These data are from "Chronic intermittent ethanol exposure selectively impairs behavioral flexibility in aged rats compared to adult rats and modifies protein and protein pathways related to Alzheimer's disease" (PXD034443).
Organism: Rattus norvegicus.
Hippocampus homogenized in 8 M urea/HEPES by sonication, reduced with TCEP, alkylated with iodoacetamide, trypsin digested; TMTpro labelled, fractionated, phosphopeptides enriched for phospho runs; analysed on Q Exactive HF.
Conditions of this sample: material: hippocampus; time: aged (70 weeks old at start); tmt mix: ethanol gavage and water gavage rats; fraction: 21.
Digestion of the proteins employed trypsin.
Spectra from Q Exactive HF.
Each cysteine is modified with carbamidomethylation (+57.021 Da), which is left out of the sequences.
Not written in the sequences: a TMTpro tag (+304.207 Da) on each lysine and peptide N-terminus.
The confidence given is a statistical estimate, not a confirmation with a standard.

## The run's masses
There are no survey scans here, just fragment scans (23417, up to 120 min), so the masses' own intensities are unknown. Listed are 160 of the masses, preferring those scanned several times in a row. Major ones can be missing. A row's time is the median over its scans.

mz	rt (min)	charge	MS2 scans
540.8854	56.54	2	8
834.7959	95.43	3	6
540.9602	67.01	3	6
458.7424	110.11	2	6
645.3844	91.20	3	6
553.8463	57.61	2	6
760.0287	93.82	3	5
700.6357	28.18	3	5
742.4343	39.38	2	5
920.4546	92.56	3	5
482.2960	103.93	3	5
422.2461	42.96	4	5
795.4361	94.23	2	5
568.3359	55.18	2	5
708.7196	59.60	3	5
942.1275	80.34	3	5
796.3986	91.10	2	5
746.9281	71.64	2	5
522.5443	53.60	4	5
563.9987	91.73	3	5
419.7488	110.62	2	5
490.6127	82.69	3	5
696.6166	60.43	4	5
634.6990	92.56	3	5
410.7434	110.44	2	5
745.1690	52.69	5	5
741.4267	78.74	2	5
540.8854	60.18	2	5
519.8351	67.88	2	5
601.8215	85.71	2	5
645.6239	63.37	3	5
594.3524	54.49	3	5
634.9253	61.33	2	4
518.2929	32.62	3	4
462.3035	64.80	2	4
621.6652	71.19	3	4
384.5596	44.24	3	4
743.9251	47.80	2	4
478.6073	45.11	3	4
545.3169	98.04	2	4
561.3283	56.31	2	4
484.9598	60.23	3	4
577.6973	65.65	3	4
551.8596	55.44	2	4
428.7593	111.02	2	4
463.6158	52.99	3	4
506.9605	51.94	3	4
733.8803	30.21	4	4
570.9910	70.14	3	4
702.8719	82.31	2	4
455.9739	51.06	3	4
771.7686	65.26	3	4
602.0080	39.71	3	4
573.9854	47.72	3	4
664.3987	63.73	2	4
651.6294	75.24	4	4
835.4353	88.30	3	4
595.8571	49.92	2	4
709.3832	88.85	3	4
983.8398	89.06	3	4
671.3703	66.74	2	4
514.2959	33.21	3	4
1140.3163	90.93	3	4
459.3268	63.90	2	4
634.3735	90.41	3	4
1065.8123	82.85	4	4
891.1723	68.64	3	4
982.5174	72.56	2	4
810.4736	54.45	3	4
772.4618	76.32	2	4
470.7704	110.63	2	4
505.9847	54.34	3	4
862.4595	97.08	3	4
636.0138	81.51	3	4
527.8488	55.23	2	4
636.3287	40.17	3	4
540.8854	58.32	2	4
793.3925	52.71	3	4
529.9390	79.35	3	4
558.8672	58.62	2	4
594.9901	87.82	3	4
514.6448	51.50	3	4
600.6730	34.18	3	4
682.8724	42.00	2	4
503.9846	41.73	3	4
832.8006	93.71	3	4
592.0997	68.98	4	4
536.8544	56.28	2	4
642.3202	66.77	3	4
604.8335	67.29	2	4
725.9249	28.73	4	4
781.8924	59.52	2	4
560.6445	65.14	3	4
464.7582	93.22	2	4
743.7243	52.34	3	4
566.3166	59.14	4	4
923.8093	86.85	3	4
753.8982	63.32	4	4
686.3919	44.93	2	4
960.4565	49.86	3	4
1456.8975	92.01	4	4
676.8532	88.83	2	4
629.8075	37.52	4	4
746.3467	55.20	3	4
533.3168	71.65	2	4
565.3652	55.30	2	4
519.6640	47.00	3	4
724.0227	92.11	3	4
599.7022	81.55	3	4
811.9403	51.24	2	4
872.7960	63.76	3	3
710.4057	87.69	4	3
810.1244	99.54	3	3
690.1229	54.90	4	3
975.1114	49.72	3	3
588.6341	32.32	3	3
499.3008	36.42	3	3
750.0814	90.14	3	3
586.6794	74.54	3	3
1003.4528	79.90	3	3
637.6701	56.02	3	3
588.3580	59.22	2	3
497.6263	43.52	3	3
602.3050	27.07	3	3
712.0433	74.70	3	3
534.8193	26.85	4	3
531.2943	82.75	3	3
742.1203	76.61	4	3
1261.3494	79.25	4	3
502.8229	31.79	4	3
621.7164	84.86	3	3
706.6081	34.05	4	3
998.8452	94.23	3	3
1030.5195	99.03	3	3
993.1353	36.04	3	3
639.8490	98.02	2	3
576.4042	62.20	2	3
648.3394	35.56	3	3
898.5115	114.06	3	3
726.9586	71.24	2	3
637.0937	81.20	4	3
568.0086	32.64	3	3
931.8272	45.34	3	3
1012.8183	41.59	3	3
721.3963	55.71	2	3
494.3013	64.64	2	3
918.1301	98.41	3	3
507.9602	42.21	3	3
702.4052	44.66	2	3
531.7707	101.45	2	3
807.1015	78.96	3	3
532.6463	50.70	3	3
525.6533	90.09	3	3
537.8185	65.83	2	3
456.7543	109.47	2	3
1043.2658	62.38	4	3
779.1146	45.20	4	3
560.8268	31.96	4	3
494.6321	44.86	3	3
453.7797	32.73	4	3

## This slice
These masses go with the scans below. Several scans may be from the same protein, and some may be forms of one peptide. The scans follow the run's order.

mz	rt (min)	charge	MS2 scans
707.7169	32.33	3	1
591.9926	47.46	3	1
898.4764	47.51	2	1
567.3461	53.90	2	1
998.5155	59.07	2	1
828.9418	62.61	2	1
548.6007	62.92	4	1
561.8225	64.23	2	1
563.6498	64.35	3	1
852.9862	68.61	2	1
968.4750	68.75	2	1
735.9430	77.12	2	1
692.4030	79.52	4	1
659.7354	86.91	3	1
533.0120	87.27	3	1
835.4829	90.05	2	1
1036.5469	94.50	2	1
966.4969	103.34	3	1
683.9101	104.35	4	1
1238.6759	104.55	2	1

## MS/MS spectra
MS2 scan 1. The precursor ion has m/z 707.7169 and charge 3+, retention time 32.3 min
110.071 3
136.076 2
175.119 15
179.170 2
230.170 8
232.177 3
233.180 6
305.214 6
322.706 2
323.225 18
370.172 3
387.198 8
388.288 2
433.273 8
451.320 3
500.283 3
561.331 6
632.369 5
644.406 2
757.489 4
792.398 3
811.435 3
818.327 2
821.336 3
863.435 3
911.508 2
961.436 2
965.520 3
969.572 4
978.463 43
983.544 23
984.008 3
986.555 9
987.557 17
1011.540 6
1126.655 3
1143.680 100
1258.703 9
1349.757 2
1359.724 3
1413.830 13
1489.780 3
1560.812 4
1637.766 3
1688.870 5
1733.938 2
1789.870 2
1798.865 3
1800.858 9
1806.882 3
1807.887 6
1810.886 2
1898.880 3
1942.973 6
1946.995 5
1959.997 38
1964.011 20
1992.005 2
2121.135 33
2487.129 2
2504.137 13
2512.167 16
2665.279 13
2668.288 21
Interpreted peaks: y1 175.119, y3 387.198, y4 500.283, y7 1143.680, y8 1258.703, y10 1489.780, y11 1560.812, y12 1688.870, b1 433.273, b2 561.331, b3 632.369, b4 792.398, b5 863.435, b6 978.463, b9^2+ 811.435, y3-NH3 370.172, y7-NH3 1126.655, b6-NH3 961.436, precursor 2121.135, PNK internal 644.406, PNKI internal 757.489, PNKIPD internal 969.572, intact tag 305.214
Match: QQACADPNKIPDR
How sure: 99%
From: BAR/IMD domain-containing adapter protein 2 (Baiap2, Q6GMN2)

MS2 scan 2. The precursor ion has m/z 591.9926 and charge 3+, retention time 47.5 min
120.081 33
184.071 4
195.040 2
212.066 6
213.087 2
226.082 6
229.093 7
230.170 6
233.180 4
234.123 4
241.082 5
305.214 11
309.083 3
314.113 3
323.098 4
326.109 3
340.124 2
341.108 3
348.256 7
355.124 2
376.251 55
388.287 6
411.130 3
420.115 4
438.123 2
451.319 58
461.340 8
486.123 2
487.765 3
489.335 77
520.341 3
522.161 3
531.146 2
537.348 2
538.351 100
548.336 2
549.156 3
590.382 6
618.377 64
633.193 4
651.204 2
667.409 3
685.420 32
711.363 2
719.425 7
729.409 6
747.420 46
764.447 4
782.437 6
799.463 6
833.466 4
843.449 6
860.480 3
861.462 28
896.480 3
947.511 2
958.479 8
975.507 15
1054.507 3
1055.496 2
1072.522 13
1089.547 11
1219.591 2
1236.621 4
Interpreted peaks: y1 451.319, y2 538.351, y3 685.420, y4 799.463, b1 376.251, b2 489.335, b3 618.377, b4 747.420, b5 861.462, b6 975.507, b7 1089.547, b8 1236.621, y2-H2O 520.341, y3-H2O 667.409, y4-NH3 782.437, y5-NH3 896.480, b4-H2O 729.409, b5-H2O 843.449, b6-NH3 958.479, b7-NH3 1072.522, b8-NH3 1219.591, a1 348.256, a2 461.340, a3 590.382, a4 719.425, a5 833.466, a6 947.511, NN internal 229.093, imm. F 120.081, intact tag 305.214
Match: AIEENNNFSK
How sure: 55%
Lower-ranked matches: ALEENNNFSK (40%)
The I/L forms fit the peaks equally well.
From: Stathmin (Stmn1, P13668) (or a close relative)

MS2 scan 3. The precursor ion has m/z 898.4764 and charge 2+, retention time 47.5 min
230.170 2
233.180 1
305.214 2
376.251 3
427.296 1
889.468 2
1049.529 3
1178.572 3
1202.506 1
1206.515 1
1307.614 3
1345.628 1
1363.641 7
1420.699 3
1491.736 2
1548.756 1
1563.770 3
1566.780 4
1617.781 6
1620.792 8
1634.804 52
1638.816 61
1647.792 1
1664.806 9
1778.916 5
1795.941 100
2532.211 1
Interpreted peaks: y7 1178.572, y8 1307.614, y9 1420.699, b1 376.251, b9 1345.628, precursor-H2O^2+ 889.468, precursor 1795.941, intact tag 305.214
Match: AIEENNNFSK plus a sodium ion in place of a proton (+21.982 Da), site not determined
How sure: 25%
Lower-ranked matches: ALEENNNFSK plus a sodium ion in place of a proton (+21.982 Da), site not determined (10%)
The I/L forms fit the peaks equally well.
From: Stathmin (Stmn1, P13668) (or a close relative), if the peptide is right

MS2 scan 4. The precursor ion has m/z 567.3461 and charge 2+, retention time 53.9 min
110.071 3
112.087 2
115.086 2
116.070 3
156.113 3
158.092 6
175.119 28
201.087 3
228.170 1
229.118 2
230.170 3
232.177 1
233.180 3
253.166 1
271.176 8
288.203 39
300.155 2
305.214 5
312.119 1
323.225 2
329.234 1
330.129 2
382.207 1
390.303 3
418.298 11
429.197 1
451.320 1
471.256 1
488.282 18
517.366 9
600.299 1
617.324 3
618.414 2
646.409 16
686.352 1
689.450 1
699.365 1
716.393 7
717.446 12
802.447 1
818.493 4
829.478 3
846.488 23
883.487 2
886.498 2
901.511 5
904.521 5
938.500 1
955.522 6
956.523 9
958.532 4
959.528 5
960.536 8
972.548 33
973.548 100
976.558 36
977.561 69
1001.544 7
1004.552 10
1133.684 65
Interpreted peaks: y1 175.119, y2 288.203, y4 488.282, y5 617.324, y6 716.393, b1 418.298, b2 517.366, b3 646.409, b4 717.446, b5 846.488, y1-NH3 158.092, y2-NH3 271.176, y4-NH3 471.256, y5-NH3 600.299, y6-NH3 699.365, a1 390.303, a3 618.414, a4 689.450, a5 818.493, precursor 1133.684, VEA internal 300.155, EAE-H2O internal 312.119, EAE internal 330.129, VEAE internal 429.197, imm. R-NH3 112.087, intact tag 305.214
Match: LVEAELR
How sure: 99%
From: Protein phosphatase 1 regulatory subunit 21 (Ppp1r21, F1LYZ8)

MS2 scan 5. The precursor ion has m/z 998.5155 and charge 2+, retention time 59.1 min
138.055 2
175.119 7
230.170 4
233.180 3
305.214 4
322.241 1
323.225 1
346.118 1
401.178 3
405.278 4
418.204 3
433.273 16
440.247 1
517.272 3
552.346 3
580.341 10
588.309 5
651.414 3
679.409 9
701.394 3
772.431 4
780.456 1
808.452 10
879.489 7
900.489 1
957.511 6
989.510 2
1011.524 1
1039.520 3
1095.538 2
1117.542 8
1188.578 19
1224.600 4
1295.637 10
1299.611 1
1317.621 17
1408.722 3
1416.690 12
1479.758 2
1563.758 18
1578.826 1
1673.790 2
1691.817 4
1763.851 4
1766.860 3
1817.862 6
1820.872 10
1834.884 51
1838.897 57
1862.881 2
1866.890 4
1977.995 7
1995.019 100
Interpreted peaks: y1 175.119, y3 418.204, y4 517.272, y5 588.309, y6 701.394, y7 772.431, y8 900.489, y9 957.511, y10 1117.542, y11 1188.578, y12 1317.621, y13 1416.690, y14 1563.758, b1 433.273, b2 580.341, b3 679.409, b4 808.452, b5 879.489, b6 1039.520, b8 1224.600, b9 1295.637, b10 1408.722, b11 1479.758, b12 1578.826, y3-NH3 401.178, y12-H2O 1299.611, a1 405.278, a2 552.346, a3 651.414, a4 780.456, a6 1011.524, precursor-H2O^2+ 989.510, CGQ internal 346.118, intact tag 305.214
Match: QFVEACGQALAVNER
How sure: 99%
From: Dedicator of cytokinesis 9 (Dock9, F1LSM8)

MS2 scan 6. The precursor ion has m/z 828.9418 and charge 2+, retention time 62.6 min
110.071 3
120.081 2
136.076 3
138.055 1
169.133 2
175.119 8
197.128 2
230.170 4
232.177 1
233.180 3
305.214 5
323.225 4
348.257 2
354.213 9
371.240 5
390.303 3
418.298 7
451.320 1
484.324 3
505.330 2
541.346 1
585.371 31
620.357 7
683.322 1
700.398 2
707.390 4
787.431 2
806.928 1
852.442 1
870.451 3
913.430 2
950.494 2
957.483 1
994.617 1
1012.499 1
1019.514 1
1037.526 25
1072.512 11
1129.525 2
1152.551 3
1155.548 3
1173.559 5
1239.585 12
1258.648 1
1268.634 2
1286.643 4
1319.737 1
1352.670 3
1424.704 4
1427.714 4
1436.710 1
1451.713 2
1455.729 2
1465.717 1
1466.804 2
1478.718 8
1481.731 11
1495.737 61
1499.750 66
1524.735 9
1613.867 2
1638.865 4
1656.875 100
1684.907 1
Interpreted peaks: y1 175.119, y3 371.240, y4 484.324, y5 585.371, y6 700.398, y7 787.431, y8 950.494, y9 1037.526, y10 1152.551, y11 1239.585, b1 418.298, b2 505.330, b3 620.357, b4 707.390, b5 870.451, b6 957.483, b7 1072.512, b8 1173.559, b9 1286.643, y3-NH3 354.213, y9-H2O 1019.514, b5-H2O 852.442, b8-H2O 1155.548, b9-H2O 1268.634, a1 390.303, a9 1258.648, precursor 1656.875, imm. Y 136.076, intact tag 305.214
Match: LSDSYSN[+0.9840]TLPVR
How sure: 99%
From: BAR/IMD domain-containing adapter protein 2 (Baiap2, Q6GMN2)

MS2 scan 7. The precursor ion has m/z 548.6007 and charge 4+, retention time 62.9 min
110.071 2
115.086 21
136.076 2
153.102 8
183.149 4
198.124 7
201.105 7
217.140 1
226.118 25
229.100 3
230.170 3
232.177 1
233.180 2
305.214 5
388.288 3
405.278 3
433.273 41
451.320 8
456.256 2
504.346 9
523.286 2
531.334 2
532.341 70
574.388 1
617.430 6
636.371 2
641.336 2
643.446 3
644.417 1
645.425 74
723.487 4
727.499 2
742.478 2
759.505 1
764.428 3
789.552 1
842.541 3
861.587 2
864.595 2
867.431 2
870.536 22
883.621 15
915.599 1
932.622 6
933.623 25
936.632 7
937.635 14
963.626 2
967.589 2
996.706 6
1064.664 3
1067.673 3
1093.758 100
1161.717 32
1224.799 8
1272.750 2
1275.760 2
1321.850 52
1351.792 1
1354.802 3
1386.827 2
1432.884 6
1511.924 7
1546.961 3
Interpreted peaks: y1 451.320, y2 883.621, y3 996.706, y4 1093.758, y5 1224.799, y6 1321.850, y8 1546.961, b1 433.273, b2 532.341, b3 645.425, b4 742.478, b5 870.536, b6 967.589, y7-NH3 1432.884, a1 405.278, a2 504.346, a3 617.430, a5 842.541, PQ-CO internal 198.124, PM-CO internal 201.105, PQ internal 226.118, PM internal 229.100, PIK internal 643.446, intact tag 305.214
Match: QVLPQPMPIKK
How sure: 99%
From: Rabphilin-3A (Rph3a, P47709)

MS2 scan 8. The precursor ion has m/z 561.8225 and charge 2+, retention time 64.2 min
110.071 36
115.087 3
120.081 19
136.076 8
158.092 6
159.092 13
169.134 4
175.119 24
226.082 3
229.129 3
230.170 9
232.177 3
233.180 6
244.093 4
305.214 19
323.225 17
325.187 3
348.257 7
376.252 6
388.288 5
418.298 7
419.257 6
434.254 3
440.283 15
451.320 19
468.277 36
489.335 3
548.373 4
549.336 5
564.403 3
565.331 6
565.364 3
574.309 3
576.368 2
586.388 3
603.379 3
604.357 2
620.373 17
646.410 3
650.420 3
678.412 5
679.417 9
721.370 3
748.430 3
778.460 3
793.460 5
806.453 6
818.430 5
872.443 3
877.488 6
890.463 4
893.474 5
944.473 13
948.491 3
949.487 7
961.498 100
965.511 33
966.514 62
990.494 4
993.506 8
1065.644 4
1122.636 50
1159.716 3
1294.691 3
Interpreted peaks: y1 175.119, y5 574.309, y6 721.370, b2 549.336, b3 620.373, b4 806.453, b5 877.488, y1-NH3 158.092, y2-NH3 229.129, a4 778.460, precursor 1122.636, imm. F 120.081, imm. W 159.092, intact tag 305.214
Match: PFAWAAR
How sure: 85%
From: Dedicator of cytokinesis 9 (Dock9, F1LSM8)

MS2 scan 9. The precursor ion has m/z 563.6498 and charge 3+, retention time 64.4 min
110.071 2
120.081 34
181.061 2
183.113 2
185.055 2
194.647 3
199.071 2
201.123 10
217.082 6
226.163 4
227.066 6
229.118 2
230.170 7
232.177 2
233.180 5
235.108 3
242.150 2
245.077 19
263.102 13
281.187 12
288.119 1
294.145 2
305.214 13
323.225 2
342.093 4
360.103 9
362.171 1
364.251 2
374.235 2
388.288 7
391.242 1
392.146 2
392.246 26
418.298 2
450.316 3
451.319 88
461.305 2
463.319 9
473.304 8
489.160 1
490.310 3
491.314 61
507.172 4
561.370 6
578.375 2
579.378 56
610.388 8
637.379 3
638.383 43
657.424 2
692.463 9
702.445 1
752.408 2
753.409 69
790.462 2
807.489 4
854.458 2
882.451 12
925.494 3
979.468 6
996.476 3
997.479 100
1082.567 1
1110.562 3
Interpreted peaks: y1 451.319, y1^2+ 226.163, y2 579.378, y3 692.463, y4 807.489, b1 392.246, b2 491.314, b3 638.383, b4 753.409, b5 882.451, b6 997.479, b7 1110.562, y2-H2O 561.370, y4-NH3 790.462, b2-H2O 473.304, b6-H2O 979.468, a1 364.251, a2 463.319, a3 610.388, a5 854.458, a7 1082.567, DL-CO internal 201.123, DE-CO internal 217.082, DE-H2O internal 227.066, DL internal 229.118, FD-CO internal 235.108, LQ internal 242.150, DE internal 245.077, FD internal 263.102, DED-H2O internal 342.093, DED internal 360.103, VFD internal 362.171, FDE internal 392.146, FDED internal 507.172, imm. F 120.081, intact tag 305.214
Match: SVFDEDLQK
How sure: 99%
From: Protein phosphatase 1 regulatory subunit 21 (Ppp1r21, F1LYZ8)

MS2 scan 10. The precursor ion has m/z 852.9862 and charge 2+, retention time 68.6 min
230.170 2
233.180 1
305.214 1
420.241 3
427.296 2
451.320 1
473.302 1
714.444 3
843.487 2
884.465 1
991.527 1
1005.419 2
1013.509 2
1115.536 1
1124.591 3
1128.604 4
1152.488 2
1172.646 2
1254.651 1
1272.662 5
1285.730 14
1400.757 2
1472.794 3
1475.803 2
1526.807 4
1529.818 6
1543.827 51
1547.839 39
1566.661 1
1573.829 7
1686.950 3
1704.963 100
Interpreted peaks: y1 451.320, y4 843.487, y7 1172.646, y8 1285.730, b1 420.241, b6 1013.509, b8 1254.651, precursor 1704.963, intact tag 305.214
Match: DLSLEEIQK, carrying a sodium ion in place of a proton (+21.982 Da) at an undetermined site
How sure: 40%
From: Stathmin (Stmn1, P13668) (or a close relative), if the peptide is right

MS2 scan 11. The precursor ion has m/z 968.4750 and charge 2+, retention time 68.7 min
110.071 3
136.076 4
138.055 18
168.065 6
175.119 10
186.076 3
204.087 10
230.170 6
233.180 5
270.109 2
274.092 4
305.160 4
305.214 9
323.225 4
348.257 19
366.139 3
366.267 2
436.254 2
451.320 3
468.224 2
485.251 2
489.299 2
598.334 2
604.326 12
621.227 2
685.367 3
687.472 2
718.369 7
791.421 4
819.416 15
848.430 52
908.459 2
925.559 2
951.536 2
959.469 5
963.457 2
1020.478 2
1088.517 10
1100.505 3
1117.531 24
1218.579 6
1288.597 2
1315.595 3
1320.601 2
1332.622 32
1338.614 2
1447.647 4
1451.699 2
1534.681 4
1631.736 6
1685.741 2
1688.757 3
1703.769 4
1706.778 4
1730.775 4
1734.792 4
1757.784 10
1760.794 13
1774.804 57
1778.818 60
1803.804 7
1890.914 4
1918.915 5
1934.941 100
Interpreted peaks: y1 175.119, y3 485.251, y4 598.334, y5 685.367, y6 848.430, y7 963.457, y8 1020.478, y9 1117.531, y10 1218.579, y11 1332.622, y12 1447.647, y13 1534.681, b2 489.299, b3 604.326, b4 718.369, b5 819.416, b8 1088.517, b10 1338.614, b11 1451.699, y2-NH3 305.160, y3-NH3 468.224, y9-NH3 1100.505, y11-NH3 1315.595, b10-H2O 1320.601, a5 791.421, precursor-H2O^2+ 959.469, PGD internal 270.109, imm. Y 136.076, intact tag 305.214
Match: PSDNTPGDYSLYFR
How sure: 99%
From: Ras GTPase-activating protein 1 (Rasa1, P50904)

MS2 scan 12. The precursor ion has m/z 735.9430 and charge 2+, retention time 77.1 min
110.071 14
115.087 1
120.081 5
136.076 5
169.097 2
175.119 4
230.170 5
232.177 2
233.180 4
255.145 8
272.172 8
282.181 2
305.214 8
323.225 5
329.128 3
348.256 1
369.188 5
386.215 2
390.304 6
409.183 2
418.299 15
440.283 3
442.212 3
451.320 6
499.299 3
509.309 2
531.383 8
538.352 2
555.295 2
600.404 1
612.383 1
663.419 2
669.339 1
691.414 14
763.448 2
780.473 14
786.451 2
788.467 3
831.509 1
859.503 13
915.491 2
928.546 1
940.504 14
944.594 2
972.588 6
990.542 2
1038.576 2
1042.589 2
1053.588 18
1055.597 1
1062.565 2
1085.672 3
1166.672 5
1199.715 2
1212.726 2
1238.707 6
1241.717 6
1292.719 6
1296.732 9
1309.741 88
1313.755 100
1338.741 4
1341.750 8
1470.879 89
Interpreted peaks: y1 175.119, y2 272.172, y3 386.215, y4 499.299, y5 612.383, y7 780.473, y8 940.504, y9 1053.588, b1 418.299, b2 531.383, b3 691.414, b4 788.467, b5 859.503, b6 972.588, b7 1085.672, b8 1199.715, y2-NH3 255.145, y3-NH3 369.188, y7-NH3 763.448, a1 390.304, a3 663.419, a5 831.509, a6 944.594, precursor 1470.879, PAI internal 282.181, CPA internal 329.128, ICPA internal 442.212, PAILN internal 509.309, intact tag 305.214
Match: LICPAILNPR
How sure: 99%
From: Ras GTPase-activating protein 1 (Rasa1, P50904)

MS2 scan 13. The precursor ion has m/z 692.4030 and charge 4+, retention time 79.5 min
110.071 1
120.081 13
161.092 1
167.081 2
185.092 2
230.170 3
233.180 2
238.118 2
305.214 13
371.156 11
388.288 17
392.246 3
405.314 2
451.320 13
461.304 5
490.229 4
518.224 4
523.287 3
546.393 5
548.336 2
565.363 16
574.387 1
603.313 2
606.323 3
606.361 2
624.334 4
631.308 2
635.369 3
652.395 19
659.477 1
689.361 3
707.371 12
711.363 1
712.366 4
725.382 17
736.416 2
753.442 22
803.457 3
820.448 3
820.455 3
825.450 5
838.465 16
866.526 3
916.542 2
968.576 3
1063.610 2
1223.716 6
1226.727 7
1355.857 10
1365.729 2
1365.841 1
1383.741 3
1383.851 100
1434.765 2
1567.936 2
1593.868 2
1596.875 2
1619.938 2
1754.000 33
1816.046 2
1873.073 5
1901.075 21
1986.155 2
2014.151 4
Interpreted peaks: y1 451.320, y2 565.363, y3 652.395, y4 753.442, y5 866.526, y10 1383.741, y11 1816.046, b1 392.246, b2 523.287, b3 624.334, b4 725.382, b5 838.465, b7 1383.851, b9 1567.936, b11 1754.000, b12 1901.075, b13 2014.151, y2-NH3 548.336, y3-NH3 635.369, y4-NH3 736.416, y10-H2O 1365.729, b3-H2O 606.323, b4-H2O 707.371, b5-H2O 820.455, b7-H2O 1365.841, a7 1355.857, a12 1873.073, a13 1986.155, PS-H2O internal 167.081, PS internal 185.092, PSAD internal 371.156, PSADF internal 518.224, LK internal 546.393, PSADFL internal 631.308, ILK internal 659.477, imm. F 120.081, intact tag 305.214
Match: SMTTILKPSADFLTSNK
How sure: 99%
From: Dedicator of cytokinesis 9 (Dock9, F1LSM8)

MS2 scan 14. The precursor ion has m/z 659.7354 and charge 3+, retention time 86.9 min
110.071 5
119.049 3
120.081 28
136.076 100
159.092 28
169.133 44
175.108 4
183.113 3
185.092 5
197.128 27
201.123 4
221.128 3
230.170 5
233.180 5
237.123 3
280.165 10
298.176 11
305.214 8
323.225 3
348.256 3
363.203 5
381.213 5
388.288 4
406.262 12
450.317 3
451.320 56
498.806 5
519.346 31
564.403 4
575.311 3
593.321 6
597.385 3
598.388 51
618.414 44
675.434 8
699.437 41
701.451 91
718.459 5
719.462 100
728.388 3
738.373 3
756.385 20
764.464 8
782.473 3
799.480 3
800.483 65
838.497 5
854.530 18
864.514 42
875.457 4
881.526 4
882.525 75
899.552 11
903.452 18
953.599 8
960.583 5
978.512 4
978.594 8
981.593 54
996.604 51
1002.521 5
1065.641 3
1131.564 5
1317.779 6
Interpreted peaks: y1 451.320, y2 598.388, y3 699.437, y4 800.483, y5 899.552, y6 996.604, y6^2+ 498.806, b1 406.262, b2 519.346, b3 618.414, b4 719.462, b5 882.525, b6 981.593, y4-H2O 782.473, y6-H2O 978.594, b4-H2O 701.451, b5-H2O 864.514, a5 854.530, a6 953.599, VP-CO internal 169.133, VT-H2O internal 183.113, VP internal 197.128, VT internal 201.123, PVT-H2O internal 280.165, PVT internal 298.176, imm. F 120.081, imm. Y 136.076, intact tag 305.214
Match: TLVTYVPVTTFK
How sure: 99%
From: Large ribosomal subunit protein eL31 (Rpl31, P62902)

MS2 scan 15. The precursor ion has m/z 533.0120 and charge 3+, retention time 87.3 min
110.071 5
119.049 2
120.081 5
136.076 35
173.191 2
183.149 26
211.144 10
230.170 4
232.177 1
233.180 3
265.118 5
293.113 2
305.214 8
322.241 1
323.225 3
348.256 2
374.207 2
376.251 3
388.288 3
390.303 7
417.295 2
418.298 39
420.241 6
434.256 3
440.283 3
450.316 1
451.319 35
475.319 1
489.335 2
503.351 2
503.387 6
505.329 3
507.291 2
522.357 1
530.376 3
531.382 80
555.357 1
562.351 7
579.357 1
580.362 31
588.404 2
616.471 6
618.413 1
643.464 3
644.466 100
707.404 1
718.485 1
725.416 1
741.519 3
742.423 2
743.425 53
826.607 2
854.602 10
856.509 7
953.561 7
Interpreted peaks: y1 451.319, y2 580.362, y3 743.425, y4 856.509, y5 953.561, b1 418.298, b2 531.382, b3 644.466, b4 741.519, b5 854.602, y2-H2O 562.351, y3-H2O 725.416, y4-NH3^2+ 420.241, a1 390.303, a2 503.387, a3 616.471, a5 826.607, IP-CO internal 183.149, IP internal 211.144, YE-CO internal 265.118, YE internal 293.113, PIY internal 374.207, imm. Y 136.076, intact tag 305.214
Match: LIIPIYEK
How sure: 99%
From: Dedicator of cytokinesis 9 (Dock9, F1LSM8)

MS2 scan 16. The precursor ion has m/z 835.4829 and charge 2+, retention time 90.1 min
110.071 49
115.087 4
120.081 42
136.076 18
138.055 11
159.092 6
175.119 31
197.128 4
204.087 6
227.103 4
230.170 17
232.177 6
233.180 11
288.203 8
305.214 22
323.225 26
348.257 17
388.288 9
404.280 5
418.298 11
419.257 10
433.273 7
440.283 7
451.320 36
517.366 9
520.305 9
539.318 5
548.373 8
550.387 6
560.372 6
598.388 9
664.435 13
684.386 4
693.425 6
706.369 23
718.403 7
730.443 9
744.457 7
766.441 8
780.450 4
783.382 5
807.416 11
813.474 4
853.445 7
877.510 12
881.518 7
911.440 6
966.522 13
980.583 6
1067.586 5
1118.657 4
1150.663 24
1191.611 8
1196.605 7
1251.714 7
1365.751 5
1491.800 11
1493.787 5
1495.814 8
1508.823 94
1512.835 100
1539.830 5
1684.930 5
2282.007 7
Interpreted peaks: y1 175.119, y9 1150.663, y10 1251.714, b1 419.257, b2 520.305, b4 730.443, b5 877.510, b7 1118.657, imm. F 120.081, imm. Y 136.076, intact tag 305.214
Match: NTPLFLQYLTR
How sure: 98%
From: Cytosolic endo-beta-N-acetylglucosaminidase (Engase, A6HL61)

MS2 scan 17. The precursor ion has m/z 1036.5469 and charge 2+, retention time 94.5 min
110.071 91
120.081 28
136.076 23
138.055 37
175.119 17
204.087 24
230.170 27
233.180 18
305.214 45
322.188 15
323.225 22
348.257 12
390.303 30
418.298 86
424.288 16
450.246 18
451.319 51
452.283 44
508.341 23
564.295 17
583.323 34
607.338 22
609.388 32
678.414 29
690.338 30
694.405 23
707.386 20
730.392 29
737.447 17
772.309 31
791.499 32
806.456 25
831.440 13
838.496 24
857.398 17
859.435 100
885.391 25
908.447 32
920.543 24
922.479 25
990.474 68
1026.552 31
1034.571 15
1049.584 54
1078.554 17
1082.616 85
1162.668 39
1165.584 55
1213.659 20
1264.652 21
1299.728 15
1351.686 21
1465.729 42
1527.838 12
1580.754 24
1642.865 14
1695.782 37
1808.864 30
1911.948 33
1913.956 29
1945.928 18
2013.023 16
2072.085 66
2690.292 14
Interpreted peaks: y1 451.319, y2 508.341, y3 609.388, y4 737.447, y5 838.496, y7 1082.616, y8 1213.659, y8^2+ 607.338, b1 452.283, b2 583.323, b3 730.392, b4 859.435, b5 990.474, a1 424.288, a4 831.440, precursor 2072.085, imm. F 120.081, intact tag 305.214
Match: FMFEMPFTQTGK
How sure: 99%
From: Dedicator of cytokinesis 9 (Dock9, F1LSM8)

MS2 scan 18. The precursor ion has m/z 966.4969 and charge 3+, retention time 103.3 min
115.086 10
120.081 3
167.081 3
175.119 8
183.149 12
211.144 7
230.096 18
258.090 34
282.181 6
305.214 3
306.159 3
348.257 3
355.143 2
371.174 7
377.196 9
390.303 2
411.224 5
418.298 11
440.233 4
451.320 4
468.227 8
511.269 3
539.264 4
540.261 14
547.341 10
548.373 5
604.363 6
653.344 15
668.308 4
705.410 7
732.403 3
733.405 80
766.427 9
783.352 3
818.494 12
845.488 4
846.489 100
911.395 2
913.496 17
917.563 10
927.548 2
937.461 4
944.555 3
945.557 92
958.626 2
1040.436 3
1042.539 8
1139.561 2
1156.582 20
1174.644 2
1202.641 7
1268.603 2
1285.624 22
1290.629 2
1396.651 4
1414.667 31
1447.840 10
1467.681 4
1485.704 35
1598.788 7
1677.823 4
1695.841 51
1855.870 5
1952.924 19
Interpreted peaks: y1 175.119, y2 306.159, y3 377.196, y4 540.261, y5 653.344, y6 766.427, y7 913.496, y8 1042.539, y9 1156.582, y10 1285.624, y11 1414.667, y12 1485.704, y13 1598.788, y14 1695.841, y15 1855.870, y16 1952.924, b1 418.298, b2 547.341, b3 604.363, b4 733.405, b5 846.489, b6 945.557, b8 1202.641, y9-NH3 1139.561, y10-NH3 1268.603, y11-H2O 1396.651, y12-H2O 1467.681, y14-H2O 1677.823, b6-H2O 927.548, a1 390.303, a4 705.410, a5 818.494, a6 917.563, a8 1174.644, PL-CO internal 183.149, PL internal 211.144, PC-CO internal 230.096, PC internal 258.090, PLA internal 282.181, PCP internal 355.143, CPL internal 371.174, PLAE internal 411.224, PCPL internal 468.227, PCPLA internal 539.264, PCPLAE internal 668.308, imm. F 120.081, intact tag 305.214
Match: LEGELVPCPLAEENEFILYAMR
How sure: 99%
From: Sortilin-related receptor (Sorl1, P0DSP1)

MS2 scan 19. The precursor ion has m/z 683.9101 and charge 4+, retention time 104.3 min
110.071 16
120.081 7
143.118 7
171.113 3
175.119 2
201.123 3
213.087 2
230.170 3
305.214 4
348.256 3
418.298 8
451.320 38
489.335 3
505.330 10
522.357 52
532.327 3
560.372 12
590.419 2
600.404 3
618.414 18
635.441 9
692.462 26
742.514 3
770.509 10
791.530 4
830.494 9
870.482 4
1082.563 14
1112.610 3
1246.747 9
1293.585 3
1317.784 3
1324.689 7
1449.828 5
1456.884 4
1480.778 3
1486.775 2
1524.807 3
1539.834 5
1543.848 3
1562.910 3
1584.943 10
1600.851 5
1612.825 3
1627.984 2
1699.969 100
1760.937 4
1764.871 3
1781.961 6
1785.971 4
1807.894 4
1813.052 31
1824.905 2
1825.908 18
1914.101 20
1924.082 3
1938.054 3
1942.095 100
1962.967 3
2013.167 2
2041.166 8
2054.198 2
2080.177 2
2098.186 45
Interpreted peaks: y1 451.320, y2 522.357, y3 635.441, y4 692.462, y5 791.530, b1 418.298, b2 505.330, b3 618.414, b5 830.494, b8 1246.747, b10 1456.884, b11 1584.943, b12 1699.969, b13 1813.052, b14 1942.095, b15 2041.166, b16 2098.186, b3-H2O 600.404, b14-H2O 1924.082, b16-H2O 2080.177, a3 590.419, a14 1914.101, a15 2013.167, GL-CO internal 143.118, GL internal 171.113, SI internal 201.123, PD internal 213.087, imm. F 120.081, intact tag 305.214
Match: LSIPDFLRPLQDLEVGLAK
How sure: 99%
From: Striated muscle-specific serine/threonine-protein kinase (Speg, Q63638)

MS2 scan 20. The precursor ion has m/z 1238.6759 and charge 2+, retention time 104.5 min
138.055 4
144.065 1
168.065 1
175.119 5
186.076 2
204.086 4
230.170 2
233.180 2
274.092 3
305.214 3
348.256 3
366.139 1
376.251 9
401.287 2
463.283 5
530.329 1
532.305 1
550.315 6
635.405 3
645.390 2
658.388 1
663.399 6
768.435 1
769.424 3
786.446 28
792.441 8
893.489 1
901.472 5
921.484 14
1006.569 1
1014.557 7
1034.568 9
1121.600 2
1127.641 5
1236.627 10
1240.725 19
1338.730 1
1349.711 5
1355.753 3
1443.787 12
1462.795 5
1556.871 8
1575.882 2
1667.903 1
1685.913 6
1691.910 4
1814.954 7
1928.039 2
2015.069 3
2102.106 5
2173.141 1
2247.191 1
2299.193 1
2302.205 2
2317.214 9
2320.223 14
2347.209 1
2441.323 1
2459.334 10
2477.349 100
Interpreted peaks: y1 175.119, y3 401.287, y4 530.329, y5 658.388, y6 786.446, y7 901.472, y8 1014.557, y9 1127.641, y10 1240.725, y11 1355.753, b1 376.251, b2 463.283, b3 550.315, b4 663.399, b5 792.441, b6 921.484, b7 1034.568, b8 1121.600, b9 1236.627, b10 1349.711, b11 1462.795, b12 1575.882, y6-H2O 768.435, y6-NH3 769.424, y11-NH3 1338.730, b3-H2O 532.305, b4-H2O 645.390, a1 348.256, a4 635.405, a6 893.489, a7 1006.569, intact tag 305.214
Match: ASSIEEISDLILDQQELLR
How sure: 99%
From: Electroneutral sodium bicarbonate exchanger 1 (Slc4a8, Q6RVG2)

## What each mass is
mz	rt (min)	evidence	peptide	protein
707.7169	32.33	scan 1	QQACADPNKIPDR	Baiap2
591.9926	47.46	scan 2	AIEENNNFSK (I or L uncertain)	Stmn1 (or a close relative)
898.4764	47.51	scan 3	AIEENNNFSK + a sodium ion in place of a proton (+21.982 Da) (site open) (only a guess)	Stmn1 (or a close relative), if the peptide is right
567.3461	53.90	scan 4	LVEAELR	Ppp1r21
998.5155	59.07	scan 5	QFVEACGQALAVNER	Dock9
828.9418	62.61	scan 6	LSDSYSN[+0.9840]TLPVR	Baiap2
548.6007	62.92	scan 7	QVLPQPMPIKK	Rph3a
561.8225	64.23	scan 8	PFAWAAR	Dock9
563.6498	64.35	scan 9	SVFDEDLQK	Ppp1r21
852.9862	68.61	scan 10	DLSLEEIQK plus a sodium ion in place of a proton (+21.982 Da), site not determined (only a guess)	Stmn1 (or a close relative), if the peptide is right
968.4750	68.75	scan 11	PSDNTPGDYSLYFR	Rasa1
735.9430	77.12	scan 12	LICPAILNPR	Rasa1
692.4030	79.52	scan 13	SMTTILKPSADFLTSNK	Dock9
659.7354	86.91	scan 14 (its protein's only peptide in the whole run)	TLVTYVPVTTFK	Rpl31 (rests on one peptide)
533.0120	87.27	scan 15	LIIPIYEK	Dock9
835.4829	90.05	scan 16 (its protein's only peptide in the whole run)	NTPLFLQYLTR	Engase (rests on one peptide)
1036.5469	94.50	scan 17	FMFEMPFTQTGK	Dock9
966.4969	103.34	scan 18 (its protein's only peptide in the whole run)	LEGELVPCPLAEENEFILYAMR	Sorl1 (rests on one peptide)
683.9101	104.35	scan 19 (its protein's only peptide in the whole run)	LSIPDFLRPLQDLEVGLAK	Speg (rests on one peptide)
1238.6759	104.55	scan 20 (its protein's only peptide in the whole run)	ASSIEEISDLILDQQELLR	Slc4a8 (rests on one peptide)

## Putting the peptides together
- Scans 1 and 6: 2 peptides of BAR/IMD domain-containing adapter protein 2 (Baiap2, Q6GMN2). These scans cover residues 227-239 and 334-345 of its 535 residues.
- Scans 4 and 9: 2 peptides of Protein phosphatase 1 regulatory subunit 21 (Ppp1r21, F1LYZ8). These scans cover residues 106-114 and 135-141 of its 780 residues.
- Scans 5, 8, 13, 15 and 17: 5 peptides of Dedicator of cytokinesis 9 (Dock9, F1LSM8). These scans cover residues 521-527, 936-952, 1763-1770, 1905-1916 and 2031-2045 of its 2116 residues.
- Scans 11 and 12: 2 peptides of Ras GTPase-activating protein 1 (Rasa1, P50904). These scans cover residues 369-382 and 895-904 of its 1038 residues.